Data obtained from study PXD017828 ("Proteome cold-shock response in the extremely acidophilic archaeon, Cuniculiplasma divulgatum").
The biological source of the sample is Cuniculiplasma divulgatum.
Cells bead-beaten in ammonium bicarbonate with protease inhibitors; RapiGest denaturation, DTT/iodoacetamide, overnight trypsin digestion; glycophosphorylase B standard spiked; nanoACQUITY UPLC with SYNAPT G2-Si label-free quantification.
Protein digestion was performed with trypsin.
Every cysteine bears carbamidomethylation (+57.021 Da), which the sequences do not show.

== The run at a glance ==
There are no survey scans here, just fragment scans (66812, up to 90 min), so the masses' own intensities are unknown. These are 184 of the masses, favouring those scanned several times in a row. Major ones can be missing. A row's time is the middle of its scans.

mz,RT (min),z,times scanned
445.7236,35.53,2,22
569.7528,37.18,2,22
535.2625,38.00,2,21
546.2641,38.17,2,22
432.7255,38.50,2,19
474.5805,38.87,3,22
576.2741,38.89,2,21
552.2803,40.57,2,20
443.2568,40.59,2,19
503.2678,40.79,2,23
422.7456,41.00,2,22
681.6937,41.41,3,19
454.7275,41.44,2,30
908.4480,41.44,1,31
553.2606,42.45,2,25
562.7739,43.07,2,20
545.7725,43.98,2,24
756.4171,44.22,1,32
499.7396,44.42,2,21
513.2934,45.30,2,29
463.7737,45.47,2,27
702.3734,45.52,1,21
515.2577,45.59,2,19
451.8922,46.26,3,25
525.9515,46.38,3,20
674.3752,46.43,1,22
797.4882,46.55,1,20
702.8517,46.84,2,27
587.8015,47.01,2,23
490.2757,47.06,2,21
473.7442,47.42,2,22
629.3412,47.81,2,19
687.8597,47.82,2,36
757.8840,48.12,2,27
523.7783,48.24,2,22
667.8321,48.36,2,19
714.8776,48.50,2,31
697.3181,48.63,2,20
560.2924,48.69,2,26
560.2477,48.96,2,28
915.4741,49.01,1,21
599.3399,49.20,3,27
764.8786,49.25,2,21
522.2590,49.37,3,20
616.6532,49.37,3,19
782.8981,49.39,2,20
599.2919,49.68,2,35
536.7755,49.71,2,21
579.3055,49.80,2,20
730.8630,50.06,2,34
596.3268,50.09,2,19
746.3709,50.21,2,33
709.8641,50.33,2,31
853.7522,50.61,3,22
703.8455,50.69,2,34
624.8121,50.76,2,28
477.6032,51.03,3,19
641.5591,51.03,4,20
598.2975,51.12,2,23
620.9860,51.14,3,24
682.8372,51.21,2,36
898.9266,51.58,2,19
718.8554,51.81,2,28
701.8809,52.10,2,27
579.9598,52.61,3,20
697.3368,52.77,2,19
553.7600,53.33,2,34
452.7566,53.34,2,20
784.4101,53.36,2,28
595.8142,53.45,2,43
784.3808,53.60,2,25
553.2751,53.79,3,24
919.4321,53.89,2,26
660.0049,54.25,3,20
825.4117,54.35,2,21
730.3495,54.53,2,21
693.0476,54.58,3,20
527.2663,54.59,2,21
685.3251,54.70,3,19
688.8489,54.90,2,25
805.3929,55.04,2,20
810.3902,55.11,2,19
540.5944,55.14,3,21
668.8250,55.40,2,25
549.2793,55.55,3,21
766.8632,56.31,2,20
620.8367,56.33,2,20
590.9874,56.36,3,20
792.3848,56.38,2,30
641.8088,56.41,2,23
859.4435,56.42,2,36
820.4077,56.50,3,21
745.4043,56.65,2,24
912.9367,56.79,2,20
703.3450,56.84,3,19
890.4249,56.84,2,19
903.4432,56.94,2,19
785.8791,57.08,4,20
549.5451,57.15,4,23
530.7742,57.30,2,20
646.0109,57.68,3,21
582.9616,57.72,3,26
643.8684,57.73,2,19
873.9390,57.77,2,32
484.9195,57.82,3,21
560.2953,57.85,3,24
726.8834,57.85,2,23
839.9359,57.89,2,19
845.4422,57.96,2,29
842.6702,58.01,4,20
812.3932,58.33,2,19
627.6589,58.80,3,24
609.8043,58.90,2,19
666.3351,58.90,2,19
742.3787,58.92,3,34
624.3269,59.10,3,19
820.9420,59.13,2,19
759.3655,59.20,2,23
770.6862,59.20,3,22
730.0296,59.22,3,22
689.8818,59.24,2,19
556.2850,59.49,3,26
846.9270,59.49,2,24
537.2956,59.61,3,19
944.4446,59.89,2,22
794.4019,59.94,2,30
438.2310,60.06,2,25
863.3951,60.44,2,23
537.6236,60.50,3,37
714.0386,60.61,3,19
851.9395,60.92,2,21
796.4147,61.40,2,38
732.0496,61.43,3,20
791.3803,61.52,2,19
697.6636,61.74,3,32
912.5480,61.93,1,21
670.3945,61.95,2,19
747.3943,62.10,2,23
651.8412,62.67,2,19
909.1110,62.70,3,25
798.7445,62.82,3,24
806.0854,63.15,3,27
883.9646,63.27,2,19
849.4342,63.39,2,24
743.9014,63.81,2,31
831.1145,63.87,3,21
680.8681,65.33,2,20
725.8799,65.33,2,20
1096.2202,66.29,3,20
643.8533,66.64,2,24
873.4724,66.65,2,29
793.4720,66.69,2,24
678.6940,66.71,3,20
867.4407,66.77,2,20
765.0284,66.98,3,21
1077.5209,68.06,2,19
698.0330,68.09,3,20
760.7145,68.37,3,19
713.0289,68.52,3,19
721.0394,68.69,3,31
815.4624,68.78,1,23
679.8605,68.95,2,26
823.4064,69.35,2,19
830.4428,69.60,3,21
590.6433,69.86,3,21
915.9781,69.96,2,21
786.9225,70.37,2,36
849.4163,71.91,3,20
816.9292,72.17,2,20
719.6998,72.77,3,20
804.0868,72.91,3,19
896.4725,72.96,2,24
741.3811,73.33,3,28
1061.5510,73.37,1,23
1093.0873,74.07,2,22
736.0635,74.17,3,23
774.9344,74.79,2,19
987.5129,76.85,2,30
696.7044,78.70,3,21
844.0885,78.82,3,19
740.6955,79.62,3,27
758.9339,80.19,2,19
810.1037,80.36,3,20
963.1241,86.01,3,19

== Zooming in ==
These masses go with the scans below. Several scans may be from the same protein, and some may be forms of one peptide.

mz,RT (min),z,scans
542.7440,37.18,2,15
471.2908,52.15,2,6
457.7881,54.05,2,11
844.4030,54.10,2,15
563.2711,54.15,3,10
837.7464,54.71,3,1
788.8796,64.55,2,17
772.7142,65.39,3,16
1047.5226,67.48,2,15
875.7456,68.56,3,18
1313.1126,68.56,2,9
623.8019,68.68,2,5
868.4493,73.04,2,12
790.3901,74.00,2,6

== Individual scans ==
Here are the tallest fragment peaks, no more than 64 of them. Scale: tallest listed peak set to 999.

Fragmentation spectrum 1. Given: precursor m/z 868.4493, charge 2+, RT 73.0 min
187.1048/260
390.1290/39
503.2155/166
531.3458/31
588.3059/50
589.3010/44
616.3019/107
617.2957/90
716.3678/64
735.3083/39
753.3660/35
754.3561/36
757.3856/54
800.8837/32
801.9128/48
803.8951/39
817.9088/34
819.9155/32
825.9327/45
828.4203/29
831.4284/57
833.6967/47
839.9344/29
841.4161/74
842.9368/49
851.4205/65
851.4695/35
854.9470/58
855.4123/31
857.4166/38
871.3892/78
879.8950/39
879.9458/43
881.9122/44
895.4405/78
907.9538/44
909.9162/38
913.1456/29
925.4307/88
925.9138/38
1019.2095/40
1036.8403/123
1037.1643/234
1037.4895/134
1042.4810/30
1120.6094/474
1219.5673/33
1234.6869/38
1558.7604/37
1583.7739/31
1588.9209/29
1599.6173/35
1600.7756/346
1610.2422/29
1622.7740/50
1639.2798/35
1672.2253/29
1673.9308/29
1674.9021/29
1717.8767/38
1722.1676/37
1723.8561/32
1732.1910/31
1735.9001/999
Peaks accounted for: 1120.6094 y9+ | 390.1290 b3+ +MEE | 503.2155 b4+ +L | 616.3019 b5+ +I | 588.3059 a5+ | 1735.9001 precursor+
What it could be:
1) MEELIPYDPQFIIK | 60%
Protein: Signal recognition particle receptor FtsY (CPM_0428, A0A1N5T4R5), if the peptide is right

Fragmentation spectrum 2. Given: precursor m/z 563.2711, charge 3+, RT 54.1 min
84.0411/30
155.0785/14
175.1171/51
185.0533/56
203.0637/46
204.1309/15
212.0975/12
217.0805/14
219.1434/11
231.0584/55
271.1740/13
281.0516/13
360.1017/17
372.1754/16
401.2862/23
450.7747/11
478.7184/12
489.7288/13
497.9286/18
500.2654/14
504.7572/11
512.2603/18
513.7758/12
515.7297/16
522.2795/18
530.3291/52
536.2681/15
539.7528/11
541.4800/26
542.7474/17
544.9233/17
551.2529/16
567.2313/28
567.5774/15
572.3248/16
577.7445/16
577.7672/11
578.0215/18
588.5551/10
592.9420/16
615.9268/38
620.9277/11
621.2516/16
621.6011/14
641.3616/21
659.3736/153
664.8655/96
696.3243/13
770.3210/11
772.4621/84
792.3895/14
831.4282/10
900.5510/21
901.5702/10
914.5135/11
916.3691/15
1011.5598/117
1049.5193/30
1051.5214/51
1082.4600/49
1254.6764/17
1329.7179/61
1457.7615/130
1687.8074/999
Peaks accounted for: 175.1171 y1+ +R | 401.2862 y3+ +IL | 530.3291 y4+ +E | 659.3736 y5+ +E | 772.4621 y6+ +I | 900.5510 y7+ +K | 450.7747 y7++ | 572.3248 y9++ +QD | 664.8655 y11++ +GQ | 1457.7615 y12+ +E | 231.0584 b2+ +DD | 360.1017 b3+ +E | 916.3691 b8+ | 271.1740 y2-NH3+ | 641.3616 y5-H2O+ | 1254.6764 y10-NH3+ | 203.0637 a2+ | 1687.8074 precursor+ | 372.1754 internal IEE
What it could be:
1) DDEGQQDKIEEILR | 90%
Protein: Elongation factor 1-beta (ef1b, A0A1N5SYU8)

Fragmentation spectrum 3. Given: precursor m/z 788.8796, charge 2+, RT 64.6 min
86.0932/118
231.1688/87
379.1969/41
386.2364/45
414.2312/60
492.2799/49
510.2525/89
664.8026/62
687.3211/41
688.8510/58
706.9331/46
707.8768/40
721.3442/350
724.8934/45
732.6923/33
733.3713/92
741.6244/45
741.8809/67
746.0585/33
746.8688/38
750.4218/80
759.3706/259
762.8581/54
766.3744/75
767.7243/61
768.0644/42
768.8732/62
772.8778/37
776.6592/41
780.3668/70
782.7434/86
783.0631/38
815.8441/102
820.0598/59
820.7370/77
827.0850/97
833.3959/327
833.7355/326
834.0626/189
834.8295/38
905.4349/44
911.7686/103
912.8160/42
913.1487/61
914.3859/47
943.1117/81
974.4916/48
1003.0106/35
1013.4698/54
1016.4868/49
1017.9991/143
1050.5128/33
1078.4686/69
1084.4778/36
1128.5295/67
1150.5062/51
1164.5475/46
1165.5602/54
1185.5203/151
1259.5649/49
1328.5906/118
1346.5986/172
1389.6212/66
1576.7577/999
Peaks accounted for: 231.1688 y2+ +LV | 414.2312 b5+ | 1013.4698 b11+ | 1128.5295 b12+ +D | 1259.5649 b13+ +M | 1346.5986 b14+ +S | 1389.6212 y14-NH3+ | 1328.5906 b14-H2O+ | 780.3668 precursor-NH3++ | 1576.7577 precursor+
What it could be:
1) GISGVGQVDAEDMSLV | 90%
Protein: Elongation factor 1-beta (ef1b, A0A1N5SYU8)

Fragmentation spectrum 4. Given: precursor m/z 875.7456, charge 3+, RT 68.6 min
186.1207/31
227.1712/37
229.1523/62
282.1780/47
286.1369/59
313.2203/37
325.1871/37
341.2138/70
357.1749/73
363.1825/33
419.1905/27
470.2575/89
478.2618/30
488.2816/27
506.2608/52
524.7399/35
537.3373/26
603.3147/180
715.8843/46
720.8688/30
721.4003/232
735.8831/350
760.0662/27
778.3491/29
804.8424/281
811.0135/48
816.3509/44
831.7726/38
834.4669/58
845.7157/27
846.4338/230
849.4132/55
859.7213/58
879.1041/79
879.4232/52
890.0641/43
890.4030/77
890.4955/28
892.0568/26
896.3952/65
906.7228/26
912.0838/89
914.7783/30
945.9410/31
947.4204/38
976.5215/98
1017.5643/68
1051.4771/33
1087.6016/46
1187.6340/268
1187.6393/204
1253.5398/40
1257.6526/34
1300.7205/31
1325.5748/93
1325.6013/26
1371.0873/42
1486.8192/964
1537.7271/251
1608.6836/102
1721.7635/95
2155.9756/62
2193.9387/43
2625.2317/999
Peaks accounted for: 363.1825 y3+ +SEK | 849.4132 y7+ | 1051.4771 y9+ +SD | 1253.5398 y11+ +SD | 1608.6836 y14+ +PEE | 804.8424 y14++ | 1721.7635 y15+ +L | 2155.9756 y19+ | 286.1369 b3+ +ADV | 357.1749 b4+ +A | 470.2575 b5+ +I | 1017.5643 b10+ | 947.4204 y8-NH3+ | 2625.2317 precursor+
What it could be:
1) ADVAITFSVLPEESDSDLNQMSEK | 90%
Protein: Elongation factor 1-beta (ef1b, A0A1N5SYU8)

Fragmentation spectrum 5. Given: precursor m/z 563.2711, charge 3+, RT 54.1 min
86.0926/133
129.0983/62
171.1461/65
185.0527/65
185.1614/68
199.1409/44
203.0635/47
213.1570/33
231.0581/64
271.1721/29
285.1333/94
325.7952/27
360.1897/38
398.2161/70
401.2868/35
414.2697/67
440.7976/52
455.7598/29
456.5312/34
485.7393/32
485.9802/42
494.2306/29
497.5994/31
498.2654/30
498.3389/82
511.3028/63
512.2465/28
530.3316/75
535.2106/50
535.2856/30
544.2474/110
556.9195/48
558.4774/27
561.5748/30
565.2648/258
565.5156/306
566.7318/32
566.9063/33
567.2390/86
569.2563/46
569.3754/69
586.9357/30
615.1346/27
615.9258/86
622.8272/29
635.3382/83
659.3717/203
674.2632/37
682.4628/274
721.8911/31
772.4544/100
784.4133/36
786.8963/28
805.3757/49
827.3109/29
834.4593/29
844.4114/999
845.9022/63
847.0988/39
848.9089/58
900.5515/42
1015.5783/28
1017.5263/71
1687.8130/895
Same precursor as scan 2 and at about the same time. The peaks in common include scan 2's b2+, y3+, y4+, y5+, y6+ and y7+.
Peaks accounted for: 401.2868 y3+ +ILR | 530.3316 y4+ +E | 659.3717 y5+ +E | 772.4544 y6+ +I | 900.5515 y7+ +K | 1015.5783 y8+ +D | 786.8963 y13++ | 231.0581 b2+ +DD | 203.0635 a2+ | 844.4114 precursor++ | 1687.8130 precursor+
What it could be:
1) DDEGQQDKIEEILR | 90%
Protein: Elongation factor 1-beta (ef1b, A0A1N5SYU8)

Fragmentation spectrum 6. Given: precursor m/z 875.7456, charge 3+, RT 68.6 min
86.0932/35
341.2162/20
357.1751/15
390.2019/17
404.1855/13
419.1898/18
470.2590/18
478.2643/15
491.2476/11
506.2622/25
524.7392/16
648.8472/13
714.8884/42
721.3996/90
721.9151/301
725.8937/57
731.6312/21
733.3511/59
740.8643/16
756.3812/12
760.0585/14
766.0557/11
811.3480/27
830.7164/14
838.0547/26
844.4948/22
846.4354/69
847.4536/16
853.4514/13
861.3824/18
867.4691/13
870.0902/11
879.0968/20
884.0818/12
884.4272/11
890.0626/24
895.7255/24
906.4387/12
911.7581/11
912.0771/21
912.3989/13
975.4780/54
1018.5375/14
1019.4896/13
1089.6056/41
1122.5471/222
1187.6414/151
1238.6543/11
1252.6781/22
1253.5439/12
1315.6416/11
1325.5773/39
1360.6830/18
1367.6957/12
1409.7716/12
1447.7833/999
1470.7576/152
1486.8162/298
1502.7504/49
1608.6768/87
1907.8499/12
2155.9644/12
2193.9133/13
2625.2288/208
The same precursor as scan 4 and at about the same time. Recurring here: scan 4's b4+, b5+, y11+, y14+ and y19+.
Peaks accounted for: 1253.5439 y11+ | 1608.6768 y14+ +PEE | 861.3824 y15++ +L | 1907.8499 y17+ +SV | 2155.9644 y19+ +TF | 357.1751 b4+ | 470.2590 b5+ +I | 2625.2288 precursor+
What it could be:
1) ADVAITFSVLPEESDSDLNQMSEK | 90%
Protein: Elongation factor 1-beta (ef1b, A0A1N5SYU8)

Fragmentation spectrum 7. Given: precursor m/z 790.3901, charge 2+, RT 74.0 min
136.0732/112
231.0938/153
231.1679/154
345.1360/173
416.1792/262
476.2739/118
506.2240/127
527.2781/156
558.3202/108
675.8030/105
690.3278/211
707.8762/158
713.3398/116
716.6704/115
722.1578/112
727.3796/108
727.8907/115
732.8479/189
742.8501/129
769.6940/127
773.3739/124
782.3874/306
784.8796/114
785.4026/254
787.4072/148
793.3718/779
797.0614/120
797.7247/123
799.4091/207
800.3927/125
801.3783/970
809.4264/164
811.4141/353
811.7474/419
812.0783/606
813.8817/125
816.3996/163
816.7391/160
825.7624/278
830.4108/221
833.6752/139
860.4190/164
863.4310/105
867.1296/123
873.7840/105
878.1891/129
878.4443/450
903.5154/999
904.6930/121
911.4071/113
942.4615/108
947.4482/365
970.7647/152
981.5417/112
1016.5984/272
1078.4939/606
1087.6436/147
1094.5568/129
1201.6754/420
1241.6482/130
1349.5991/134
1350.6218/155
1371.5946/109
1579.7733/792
Peaks accounted for: 878.4443 y8+ | 860.4190 y8-H2O+ | 1579.7733 precursor+
What it could be:
1) DCLTVLDFVGQANK | 55%
Protein: Type III restriction protein subunit R (CPM_0090, A0A1R4A4S9), if the peptide is right

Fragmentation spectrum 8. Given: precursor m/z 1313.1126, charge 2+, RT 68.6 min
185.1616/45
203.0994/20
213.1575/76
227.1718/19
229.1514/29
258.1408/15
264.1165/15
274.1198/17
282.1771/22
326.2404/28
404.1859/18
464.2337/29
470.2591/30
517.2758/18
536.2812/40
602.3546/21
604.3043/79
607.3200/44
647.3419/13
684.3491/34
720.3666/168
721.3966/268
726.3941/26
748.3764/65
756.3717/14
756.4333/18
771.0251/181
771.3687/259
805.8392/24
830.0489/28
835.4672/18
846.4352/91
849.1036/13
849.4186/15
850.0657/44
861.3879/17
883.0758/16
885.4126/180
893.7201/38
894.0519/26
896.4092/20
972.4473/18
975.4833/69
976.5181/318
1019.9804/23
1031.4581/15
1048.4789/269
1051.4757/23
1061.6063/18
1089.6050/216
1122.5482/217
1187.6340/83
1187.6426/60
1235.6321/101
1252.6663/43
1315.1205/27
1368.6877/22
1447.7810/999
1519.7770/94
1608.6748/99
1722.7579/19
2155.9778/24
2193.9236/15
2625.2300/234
Same neutral mass as scan 4, at another charge and at about the same time. The peaks in common include that scan's b5+, y7+, y9+, y14+ and y19+.
Peaks accounted for: 849.4186 y7+ | 1051.4757 y9+ +SD | 1608.6748 y14+ | 861.3879 y15++ +L | 2155.9778 y19+ | 470.2591 b5+ | 2625.2300 precursor+
What it could be:
1) ADVAITFSVLPEESDSDLNQMSEK | 60%
Protein: Elongation factor 1-beta (ef1b, A0A1N5SYU8), if the peptide is right

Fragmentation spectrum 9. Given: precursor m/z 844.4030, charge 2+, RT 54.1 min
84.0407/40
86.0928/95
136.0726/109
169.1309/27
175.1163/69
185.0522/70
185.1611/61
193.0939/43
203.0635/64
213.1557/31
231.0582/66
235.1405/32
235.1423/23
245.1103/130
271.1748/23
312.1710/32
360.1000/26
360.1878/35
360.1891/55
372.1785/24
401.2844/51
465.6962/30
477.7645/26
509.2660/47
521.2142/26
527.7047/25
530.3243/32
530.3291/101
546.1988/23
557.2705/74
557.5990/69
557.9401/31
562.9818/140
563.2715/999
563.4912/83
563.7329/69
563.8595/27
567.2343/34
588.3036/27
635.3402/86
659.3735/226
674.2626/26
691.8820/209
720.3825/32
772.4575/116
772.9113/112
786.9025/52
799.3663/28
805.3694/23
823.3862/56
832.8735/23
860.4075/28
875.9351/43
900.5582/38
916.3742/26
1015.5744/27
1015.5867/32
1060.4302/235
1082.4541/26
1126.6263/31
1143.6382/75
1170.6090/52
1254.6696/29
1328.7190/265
The same neutral mass as scan 2, at another charge and at about the same time. The peaks in common include scan 2's b3+, b8+, y1+, y3+, y4+, y5+, y6+ and y7+.
Peaks accounted for: 175.1163 y1+ +R | 401.2844 y3+ +IL | 530.3291 y4+ +E | 659.3735 y5+ +E | 772.4575 y6+ +I | 900.5582 y7+ +K | 1015.5744 y8+ +D | 1143.6382 y9+ +Q | 1328.7190 y11+ +GQ | 786.9025 y13++ +DE | 231.0582 b2+ +DD | 360.1000 b3+ +E | 916.3742 b8+ | 271.1748 y2-NH3+ | 1126.6263 y9-NH3+ | 1254.6696 y10-NH3+ | 720.3825 y12-H2O++ | 203.0635 a2+ | 372.1785 internal IEE
What it could be:
1) DDEGQQDKIEEILR | 90%
Protein: Elongation factor 1-beta (ef1b, A0A1N5SYU8)

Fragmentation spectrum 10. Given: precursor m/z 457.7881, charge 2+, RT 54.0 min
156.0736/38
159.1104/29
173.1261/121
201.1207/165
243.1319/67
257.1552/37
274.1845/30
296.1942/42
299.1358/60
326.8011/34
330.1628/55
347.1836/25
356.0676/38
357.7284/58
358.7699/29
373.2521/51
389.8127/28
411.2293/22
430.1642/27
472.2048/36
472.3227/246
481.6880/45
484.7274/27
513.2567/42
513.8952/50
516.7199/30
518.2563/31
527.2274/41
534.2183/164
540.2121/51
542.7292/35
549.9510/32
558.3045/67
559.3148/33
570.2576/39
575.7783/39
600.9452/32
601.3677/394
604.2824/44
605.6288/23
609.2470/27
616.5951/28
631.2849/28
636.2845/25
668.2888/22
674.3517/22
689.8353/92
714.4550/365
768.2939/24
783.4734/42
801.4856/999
Peaks accounted for: 274.1845 y2+ +VR | 373.2521 y3+ +V | 472.3227 y4+ +V | 601.3677 y5+ +E | 714.4550 y6+ +L | 357.7284 y6++ | 801.4856 y7+ +S | 201.1207 b2+ +IS | 783.4734 y7-H2O+ | 296.1942 b3-H2O+ | 173.1261 a2+ | 243.1319 internal LE | 330.1628 internal SLE
What it could be:
1) ISLEVVVR | 99%
Protein: Elongation factor 1-beta (ef1b, A0A1N5SYU8)

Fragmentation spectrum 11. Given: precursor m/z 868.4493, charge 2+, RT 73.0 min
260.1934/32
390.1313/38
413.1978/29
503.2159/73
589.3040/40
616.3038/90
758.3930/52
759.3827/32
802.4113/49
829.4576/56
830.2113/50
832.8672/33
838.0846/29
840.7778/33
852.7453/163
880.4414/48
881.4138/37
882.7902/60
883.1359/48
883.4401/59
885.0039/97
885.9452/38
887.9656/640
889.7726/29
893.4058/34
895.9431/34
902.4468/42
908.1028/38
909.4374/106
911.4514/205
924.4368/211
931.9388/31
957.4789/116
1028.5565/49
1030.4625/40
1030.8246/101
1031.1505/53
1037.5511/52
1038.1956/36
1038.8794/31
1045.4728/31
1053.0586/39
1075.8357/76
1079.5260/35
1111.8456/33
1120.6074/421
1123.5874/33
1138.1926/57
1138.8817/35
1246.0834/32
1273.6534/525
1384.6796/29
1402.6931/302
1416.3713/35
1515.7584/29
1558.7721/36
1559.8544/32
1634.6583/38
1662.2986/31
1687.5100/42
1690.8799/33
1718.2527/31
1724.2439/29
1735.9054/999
Peaks accounted for: 260.1934 y2+ +IK | 1120.6074 y9+ | 390.1313 b3+ +MEE | 503.2159 b4+ +L | 616.3038 b5+ +I
What it could be:
1) MEELIPYDPQFIIK | 90%
Protein: Signal recognition particle receptor FtsY (CPM_0428, A0A1N5T4R5)

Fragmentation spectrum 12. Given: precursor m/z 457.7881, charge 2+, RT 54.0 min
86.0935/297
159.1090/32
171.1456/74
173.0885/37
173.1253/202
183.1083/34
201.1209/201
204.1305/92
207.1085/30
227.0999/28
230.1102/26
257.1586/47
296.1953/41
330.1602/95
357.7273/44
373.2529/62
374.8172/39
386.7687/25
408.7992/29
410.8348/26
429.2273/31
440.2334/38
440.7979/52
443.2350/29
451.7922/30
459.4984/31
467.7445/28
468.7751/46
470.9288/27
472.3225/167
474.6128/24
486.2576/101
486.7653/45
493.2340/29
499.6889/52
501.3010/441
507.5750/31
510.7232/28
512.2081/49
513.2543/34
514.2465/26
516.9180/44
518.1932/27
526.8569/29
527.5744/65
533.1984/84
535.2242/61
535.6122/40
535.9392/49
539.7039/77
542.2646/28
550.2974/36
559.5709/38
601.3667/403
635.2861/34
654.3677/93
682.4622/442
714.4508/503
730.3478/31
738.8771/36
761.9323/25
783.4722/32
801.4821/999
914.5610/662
The same precursor as scan 10 and at about the same time. Recurring here: that scan's b2+, y3+, y4+, y5+, y6+, y6++ and y7+.
Peaks accounted for: 373.2529 y3+ +VVR | 472.3225 y4+ +V | 601.3667 y5+ +E | 714.4508 y6+ +L | 357.7273 y6++ | 801.4821 y7+ +S | 201.1209 b2+ +IS | 257.1586 y2-NH3+ | 783.4722 y7-H2O+ | 296.1953 b3-H2O+ | 173.1253 a2+ | 914.5610 precursor+ | 86.0935 L/I immonium
What it could be:
1) ISLEVVVR | 99%
Protein: Elongation factor 1-beta (ef1b, A0A1N5SYU8)

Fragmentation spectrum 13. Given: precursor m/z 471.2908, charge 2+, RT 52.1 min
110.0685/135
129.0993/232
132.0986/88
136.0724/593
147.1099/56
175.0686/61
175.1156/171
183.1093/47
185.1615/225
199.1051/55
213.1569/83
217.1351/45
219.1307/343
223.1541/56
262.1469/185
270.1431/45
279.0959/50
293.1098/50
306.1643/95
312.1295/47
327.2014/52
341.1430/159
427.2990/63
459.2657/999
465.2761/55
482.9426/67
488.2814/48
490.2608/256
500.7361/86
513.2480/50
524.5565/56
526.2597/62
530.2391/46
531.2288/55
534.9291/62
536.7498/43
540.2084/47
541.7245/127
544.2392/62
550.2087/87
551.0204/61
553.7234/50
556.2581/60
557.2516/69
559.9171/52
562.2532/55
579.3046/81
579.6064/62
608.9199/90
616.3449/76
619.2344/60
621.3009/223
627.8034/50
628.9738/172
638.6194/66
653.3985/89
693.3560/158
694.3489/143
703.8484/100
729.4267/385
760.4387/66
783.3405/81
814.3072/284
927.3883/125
Peaks accounted for: 175.1156 y1+ +R | 488.2814 y4+ +DVV | 616.3449 y5+ +Q | 729.4267 y6+ +L | 213.1569 b2+ +LV | 185.1615 a2+
What it could be:
1) LVLQDVVR | 90%
Protein: CUT1 family ABC transporter ATPase (CPM_1615, A0A1R4A8W1)

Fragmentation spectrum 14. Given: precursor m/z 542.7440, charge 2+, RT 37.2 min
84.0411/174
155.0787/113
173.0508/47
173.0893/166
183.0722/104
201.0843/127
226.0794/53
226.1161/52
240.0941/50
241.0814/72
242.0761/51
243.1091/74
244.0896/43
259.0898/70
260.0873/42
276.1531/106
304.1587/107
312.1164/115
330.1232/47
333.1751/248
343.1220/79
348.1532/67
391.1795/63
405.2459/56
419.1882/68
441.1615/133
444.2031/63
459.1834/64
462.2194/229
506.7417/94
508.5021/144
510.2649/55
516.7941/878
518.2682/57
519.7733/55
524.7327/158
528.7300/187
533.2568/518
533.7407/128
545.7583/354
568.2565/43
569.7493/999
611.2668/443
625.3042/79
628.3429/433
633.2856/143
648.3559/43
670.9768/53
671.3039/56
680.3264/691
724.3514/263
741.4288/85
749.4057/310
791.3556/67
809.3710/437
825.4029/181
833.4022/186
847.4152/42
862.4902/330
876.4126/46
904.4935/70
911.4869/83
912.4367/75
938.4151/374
Peaks accounted for: 276.1531 y2+ +EK | 391.1795 y3+ +D | 611.2668 y5+ +GY | 724.3514 y6+ +L | 825.4029 y7+ +T | 912.4367 y8+ +S | 260.0873 b3+ +DGS | 242.0761 b3-H2O+ | 343.1220 b4-H2O+ | 533.7407 precursor-H2O++
What it could be:
1) DGSTLGYDEK | 90%
Protein: Uncharacterized protein (CSP5_0943, A0A1N5UH58)

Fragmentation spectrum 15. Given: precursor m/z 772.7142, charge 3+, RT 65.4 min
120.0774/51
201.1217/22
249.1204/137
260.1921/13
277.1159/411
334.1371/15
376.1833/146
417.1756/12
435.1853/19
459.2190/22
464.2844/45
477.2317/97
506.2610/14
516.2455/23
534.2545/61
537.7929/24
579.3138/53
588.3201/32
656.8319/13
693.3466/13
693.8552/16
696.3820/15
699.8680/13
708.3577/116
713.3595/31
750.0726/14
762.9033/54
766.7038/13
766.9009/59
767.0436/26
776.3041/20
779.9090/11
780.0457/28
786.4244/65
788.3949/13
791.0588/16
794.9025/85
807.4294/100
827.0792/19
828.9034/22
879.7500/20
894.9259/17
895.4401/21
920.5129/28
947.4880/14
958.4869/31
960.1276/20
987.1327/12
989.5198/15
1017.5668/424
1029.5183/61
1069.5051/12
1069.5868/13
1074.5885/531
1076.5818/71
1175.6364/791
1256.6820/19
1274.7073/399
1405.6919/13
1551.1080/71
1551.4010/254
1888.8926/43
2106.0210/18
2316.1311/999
Peaks accounted for: 696.3820 y6+ | 958.4869 y8+ +FD | 1029.5183 y9+ +A | 828.9034 y16++ | 1888.8926 y18+ +TM | 506.2610 y9-H2O++ | 766.7038 precursor-H2O+++ | 767.0436 precursor-NH3+++ | 2316.1311 precursor+
What it could be:
1) VISQTMGSDPSAIAFDAIEHAR | 60%
Protein: Signal recognition particle receptor FtsY (CPM_0428, A0A1N5T4R5), if the peptide is right

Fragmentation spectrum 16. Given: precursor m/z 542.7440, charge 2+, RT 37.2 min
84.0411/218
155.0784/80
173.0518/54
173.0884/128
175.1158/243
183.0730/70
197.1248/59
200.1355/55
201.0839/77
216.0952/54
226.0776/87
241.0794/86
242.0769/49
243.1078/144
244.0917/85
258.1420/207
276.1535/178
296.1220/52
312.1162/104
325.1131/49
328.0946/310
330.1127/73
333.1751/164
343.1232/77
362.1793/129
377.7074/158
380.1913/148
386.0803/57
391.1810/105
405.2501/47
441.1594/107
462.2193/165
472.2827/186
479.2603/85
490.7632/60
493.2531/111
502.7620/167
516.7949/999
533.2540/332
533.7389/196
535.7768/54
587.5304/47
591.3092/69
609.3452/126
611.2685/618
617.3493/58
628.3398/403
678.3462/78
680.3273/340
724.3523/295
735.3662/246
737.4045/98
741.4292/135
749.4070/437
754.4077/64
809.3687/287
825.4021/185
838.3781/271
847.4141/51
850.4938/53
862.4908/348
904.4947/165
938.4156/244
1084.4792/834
The same precursor as scan 14 and at about the same time. Recurring here: scan 14's y2+, y3+, y5+, y6+ and y7+.
Peaks accounted for: 276.1535 y2+ +EK | 391.1810 y3+ +D | 611.2685 y5+ +GY | 724.3523 y6+ +L | 825.4021 y7+ +T | 258.1420 y2-H2O+ | 242.0769 b3-H2O+ | 343.1232 b4-H2O+ | 533.7389 precursor-H2O++ | 1084.4792 precursor+
What it could be:
1) DGSTLGYDEK | 99%
Protein: Uncharacterized protein (CSP5_0943, A0A1N5UH58)

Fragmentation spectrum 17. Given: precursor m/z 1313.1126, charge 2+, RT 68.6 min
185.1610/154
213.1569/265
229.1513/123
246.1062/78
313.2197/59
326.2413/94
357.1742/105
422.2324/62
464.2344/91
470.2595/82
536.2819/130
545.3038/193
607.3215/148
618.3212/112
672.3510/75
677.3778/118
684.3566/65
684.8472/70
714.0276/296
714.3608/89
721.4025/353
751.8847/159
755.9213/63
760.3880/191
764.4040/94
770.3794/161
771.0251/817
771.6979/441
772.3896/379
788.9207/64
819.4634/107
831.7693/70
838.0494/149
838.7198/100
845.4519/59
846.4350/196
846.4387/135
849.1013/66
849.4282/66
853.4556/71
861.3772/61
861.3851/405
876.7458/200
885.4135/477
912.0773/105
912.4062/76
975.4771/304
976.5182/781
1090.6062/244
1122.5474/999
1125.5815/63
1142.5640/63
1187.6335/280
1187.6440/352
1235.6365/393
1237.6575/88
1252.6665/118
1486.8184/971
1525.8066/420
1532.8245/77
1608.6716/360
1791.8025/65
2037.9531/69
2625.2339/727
The same neutral mass as scan 4, at another charge and at about the same time. Recurring here: scan 4's b4+, b5+, y7+ and y14+.
Peaks accounted for: 849.4282 y7+ | 1608.6716 y14+ | 861.3772 y15++ +L | 357.1742 b4+ | 470.2595 b5+ +I
What it could be:
1) ADVAITFSVLPEESDSDLNQMSEK | 60%
Protein: Elongation factor 1-beta (ef1b, A0A1N5SYU8), if the peptide is right

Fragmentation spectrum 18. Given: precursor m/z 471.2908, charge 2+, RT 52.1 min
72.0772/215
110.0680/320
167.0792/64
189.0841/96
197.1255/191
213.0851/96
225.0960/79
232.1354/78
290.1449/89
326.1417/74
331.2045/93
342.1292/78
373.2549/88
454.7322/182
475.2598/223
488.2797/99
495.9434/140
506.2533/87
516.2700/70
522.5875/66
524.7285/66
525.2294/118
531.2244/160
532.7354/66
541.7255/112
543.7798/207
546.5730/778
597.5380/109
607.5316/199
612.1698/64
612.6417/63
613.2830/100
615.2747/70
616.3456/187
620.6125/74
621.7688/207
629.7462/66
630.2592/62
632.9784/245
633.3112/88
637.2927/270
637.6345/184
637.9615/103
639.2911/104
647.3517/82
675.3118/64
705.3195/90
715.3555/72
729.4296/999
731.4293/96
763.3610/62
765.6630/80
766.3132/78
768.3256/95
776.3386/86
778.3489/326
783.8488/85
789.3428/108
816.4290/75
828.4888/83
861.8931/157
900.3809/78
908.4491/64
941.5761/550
Same precursor as scan 13 and at about the same time. Recurring here: scan 13's y4+, y5+ and y6+.
Peaks accounted for: 373.2549 y3+ +VVR | 488.2797 y4+ +D | 616.3456 y5+ +Q | 729.4296 y6+ +L | 828.4888 y7+ +V | 941.5761 precursor+
What it could be:
1) LVLQDVVR | 99%
Protein: CUT1 family ABC transporter ATPase (CPM_1615, A0A1R4A8W1)

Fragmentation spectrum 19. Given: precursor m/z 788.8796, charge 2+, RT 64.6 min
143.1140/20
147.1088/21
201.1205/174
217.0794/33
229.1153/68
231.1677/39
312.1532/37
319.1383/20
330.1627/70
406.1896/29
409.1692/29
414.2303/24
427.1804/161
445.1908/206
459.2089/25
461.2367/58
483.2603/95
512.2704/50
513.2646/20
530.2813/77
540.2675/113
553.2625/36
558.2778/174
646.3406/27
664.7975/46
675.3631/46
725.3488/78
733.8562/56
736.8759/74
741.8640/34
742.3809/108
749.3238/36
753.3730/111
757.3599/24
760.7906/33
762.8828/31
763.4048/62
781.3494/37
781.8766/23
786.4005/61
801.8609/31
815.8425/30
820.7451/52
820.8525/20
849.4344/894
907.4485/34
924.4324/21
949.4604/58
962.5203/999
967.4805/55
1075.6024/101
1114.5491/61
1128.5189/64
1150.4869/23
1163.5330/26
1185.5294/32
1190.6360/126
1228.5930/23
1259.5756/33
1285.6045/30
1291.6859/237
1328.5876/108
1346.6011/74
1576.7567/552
Same precursor as scan 3 and at about the same time. Shared peaks include that scan's b5+, b12+, b13+, b14+ and y2+.
Peaks accounted for: 231.1677 y2+ +LV | 1163.5330 y11+ | 414.2303 b5+ | 1128.5189 b12+ | 1259.5756 b13+ +M | 1346.6011 b14+ +S | 1328.5876 b14-H2O+ | 1576.7567 precursor+
What it could be:
1) GISGVGQVDAEDMSLV | 90%
Protein: Elongation factor 1-beta (ef1b, A0A1N5SYU8)

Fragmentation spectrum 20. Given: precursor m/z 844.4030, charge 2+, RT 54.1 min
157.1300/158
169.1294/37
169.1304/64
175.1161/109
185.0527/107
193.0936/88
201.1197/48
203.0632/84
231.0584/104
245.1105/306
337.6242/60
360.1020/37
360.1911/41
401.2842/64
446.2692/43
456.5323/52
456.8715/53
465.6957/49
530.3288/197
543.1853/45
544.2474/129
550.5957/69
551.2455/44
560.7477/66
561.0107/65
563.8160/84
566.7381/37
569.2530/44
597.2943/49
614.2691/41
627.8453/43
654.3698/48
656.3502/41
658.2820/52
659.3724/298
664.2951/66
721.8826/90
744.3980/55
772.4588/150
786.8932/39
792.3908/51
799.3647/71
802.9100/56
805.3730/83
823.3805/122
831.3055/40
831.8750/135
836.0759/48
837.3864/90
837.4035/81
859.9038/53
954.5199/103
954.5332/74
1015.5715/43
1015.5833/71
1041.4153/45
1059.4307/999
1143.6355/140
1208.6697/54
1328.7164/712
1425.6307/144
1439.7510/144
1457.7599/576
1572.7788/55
Same precursor as scan 9 and at about the same time. The peaks in common include that scan's y3+, y4+, y5+, y6+, y8+, y9+, y11+ and y13++.
Peaks accounted for: 175.1161 y1+ +R | 401.2842 y3+ +IL | 530.3288 y4+ +E | 659.3724 y5+ +E | 772.4588 y6+ +I | 1015.5833 y8+ +DK | 1143.6355 y9+ +Q | 1328.7164 y11+ +GQ | 1457.7599 y12+ +E | 1572.7788 y13+ +D | 786.8932 y13++ | 231.0584 b2+ +DD | 360.1020 b3+ +E | 563.8160 y9-NH3++ | 627.8453 y10-NH3++ | 656.3502 y11-NH3++ | 1439.7510 y12-H2O+ | 203.0632 a2+
What it could be:
1) DDEGQQDKIEEILR | 90%
Protein: Elongation factor 1-beta (ef1b, A0A1N5SYU8)

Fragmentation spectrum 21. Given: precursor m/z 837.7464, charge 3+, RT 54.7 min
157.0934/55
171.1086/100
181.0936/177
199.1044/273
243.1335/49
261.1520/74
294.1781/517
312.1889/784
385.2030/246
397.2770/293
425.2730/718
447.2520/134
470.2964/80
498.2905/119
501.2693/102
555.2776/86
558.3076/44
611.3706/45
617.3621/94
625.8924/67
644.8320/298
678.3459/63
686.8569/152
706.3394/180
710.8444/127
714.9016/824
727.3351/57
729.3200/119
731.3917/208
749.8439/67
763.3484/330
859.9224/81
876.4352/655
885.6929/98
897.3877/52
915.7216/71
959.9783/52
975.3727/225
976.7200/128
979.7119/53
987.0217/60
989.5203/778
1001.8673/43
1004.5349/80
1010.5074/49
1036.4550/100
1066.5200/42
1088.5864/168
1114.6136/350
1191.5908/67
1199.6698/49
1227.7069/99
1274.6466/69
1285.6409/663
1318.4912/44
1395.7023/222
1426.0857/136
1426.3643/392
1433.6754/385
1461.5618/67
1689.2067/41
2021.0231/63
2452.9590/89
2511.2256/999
Peaks accounted for: 181.0936 y3++ +ADR | 876.4352 y8+ | 859.9224 y15++ | 959.9783 y17++ +TV | 1010.5074 y18++ +T | 1191.5908 y21++ +FNT
What it could be:
1) EFNTTTVYVTHDQVEATTLADR | 45%
Protein: CUT1 family ABC transporter ATPase (CPM_1615, A0A1R4A8W1), if the peptide is right

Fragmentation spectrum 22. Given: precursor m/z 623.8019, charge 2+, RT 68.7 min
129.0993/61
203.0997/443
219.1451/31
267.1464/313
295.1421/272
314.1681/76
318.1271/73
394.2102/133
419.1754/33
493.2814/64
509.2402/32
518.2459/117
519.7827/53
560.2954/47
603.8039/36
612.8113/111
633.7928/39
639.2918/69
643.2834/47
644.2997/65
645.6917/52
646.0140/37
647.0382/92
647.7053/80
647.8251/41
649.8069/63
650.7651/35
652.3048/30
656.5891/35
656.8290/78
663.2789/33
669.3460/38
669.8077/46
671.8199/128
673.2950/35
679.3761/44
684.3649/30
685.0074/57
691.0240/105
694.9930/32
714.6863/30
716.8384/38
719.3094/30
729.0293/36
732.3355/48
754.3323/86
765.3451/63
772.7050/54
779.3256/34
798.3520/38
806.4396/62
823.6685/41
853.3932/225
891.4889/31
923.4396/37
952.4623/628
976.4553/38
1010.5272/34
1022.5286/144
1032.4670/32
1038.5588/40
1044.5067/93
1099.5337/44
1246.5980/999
Peaks accounted for: no ion series assigned
What it could be: none found

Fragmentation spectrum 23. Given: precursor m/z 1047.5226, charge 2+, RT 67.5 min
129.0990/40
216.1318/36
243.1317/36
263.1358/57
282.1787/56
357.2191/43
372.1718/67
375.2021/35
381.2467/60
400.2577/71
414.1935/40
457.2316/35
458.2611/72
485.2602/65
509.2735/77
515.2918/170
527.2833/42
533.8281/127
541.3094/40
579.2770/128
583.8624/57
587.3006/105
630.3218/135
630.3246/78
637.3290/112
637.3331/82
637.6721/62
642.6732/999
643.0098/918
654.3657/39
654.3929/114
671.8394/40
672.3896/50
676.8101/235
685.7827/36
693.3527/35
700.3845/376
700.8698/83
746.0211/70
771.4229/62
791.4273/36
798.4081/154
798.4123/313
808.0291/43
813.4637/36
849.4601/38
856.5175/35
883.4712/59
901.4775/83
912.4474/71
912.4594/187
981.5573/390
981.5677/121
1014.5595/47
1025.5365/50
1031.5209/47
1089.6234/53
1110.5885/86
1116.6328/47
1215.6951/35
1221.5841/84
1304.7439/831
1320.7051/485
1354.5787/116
Peaks accounted for: no ion series assigned
What it could be: unknown

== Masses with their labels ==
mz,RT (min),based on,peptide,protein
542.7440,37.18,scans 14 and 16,DGSTLGYDEK,Uncharacterized protein (A0A1N5UH58)
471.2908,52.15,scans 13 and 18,LVLQDVVR,CUT1 family ABC transporter ATPase (A0A1R4A8W1)
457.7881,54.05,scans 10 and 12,ISLEVVVR,ef1b
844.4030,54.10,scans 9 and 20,DDEGQQDKIEEILR,ef1b
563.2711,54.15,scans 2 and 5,DDEGQQDKIEEILR,ef1b
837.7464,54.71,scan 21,EFNTTTVYVTHDQVEATTLADR (only a guess),"CUT1 family ABC transporter ATPase (A0A1R4A8W1), if the peptide is right"
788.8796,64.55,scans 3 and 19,GISGVGQVDAEDMSLV,ef1b
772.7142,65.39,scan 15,VISQTMGSDPSAIAFDAIEHAR (uncertain),"Signal recognition particle receptor FtsY (A0A1N5T4R5), if the peptide is right"
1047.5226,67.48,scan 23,unassigned,-
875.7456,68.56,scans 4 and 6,ADVAITFSVLPEESDSDLNQMSEK,ef1b
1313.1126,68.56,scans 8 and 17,ADVAITFSVLPEESDSDLNQMSEK (uncertain),"ef1b, if the peptide is right"
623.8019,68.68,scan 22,unassigned,-
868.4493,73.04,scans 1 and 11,MEELIPYDPQFIIK,Signal recognition particle receptor FtsY (A0A1N5T4R5)
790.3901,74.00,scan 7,DCLTVLDFVGQANK (uncertain),"Type III restriction protein subunit R (A0A1R4A4S9), if the peptide is right"

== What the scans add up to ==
- Scans 2, 3, 4, 5, 6, 9, 10, 12, 19 and 20: 4 peptides of Elongation factor 1-beta (ef1b, A0A1N5SYU8). These scans cover residues 2-25 and 51-88 of its 88 residues. Scans 8 and 17 may belong here too.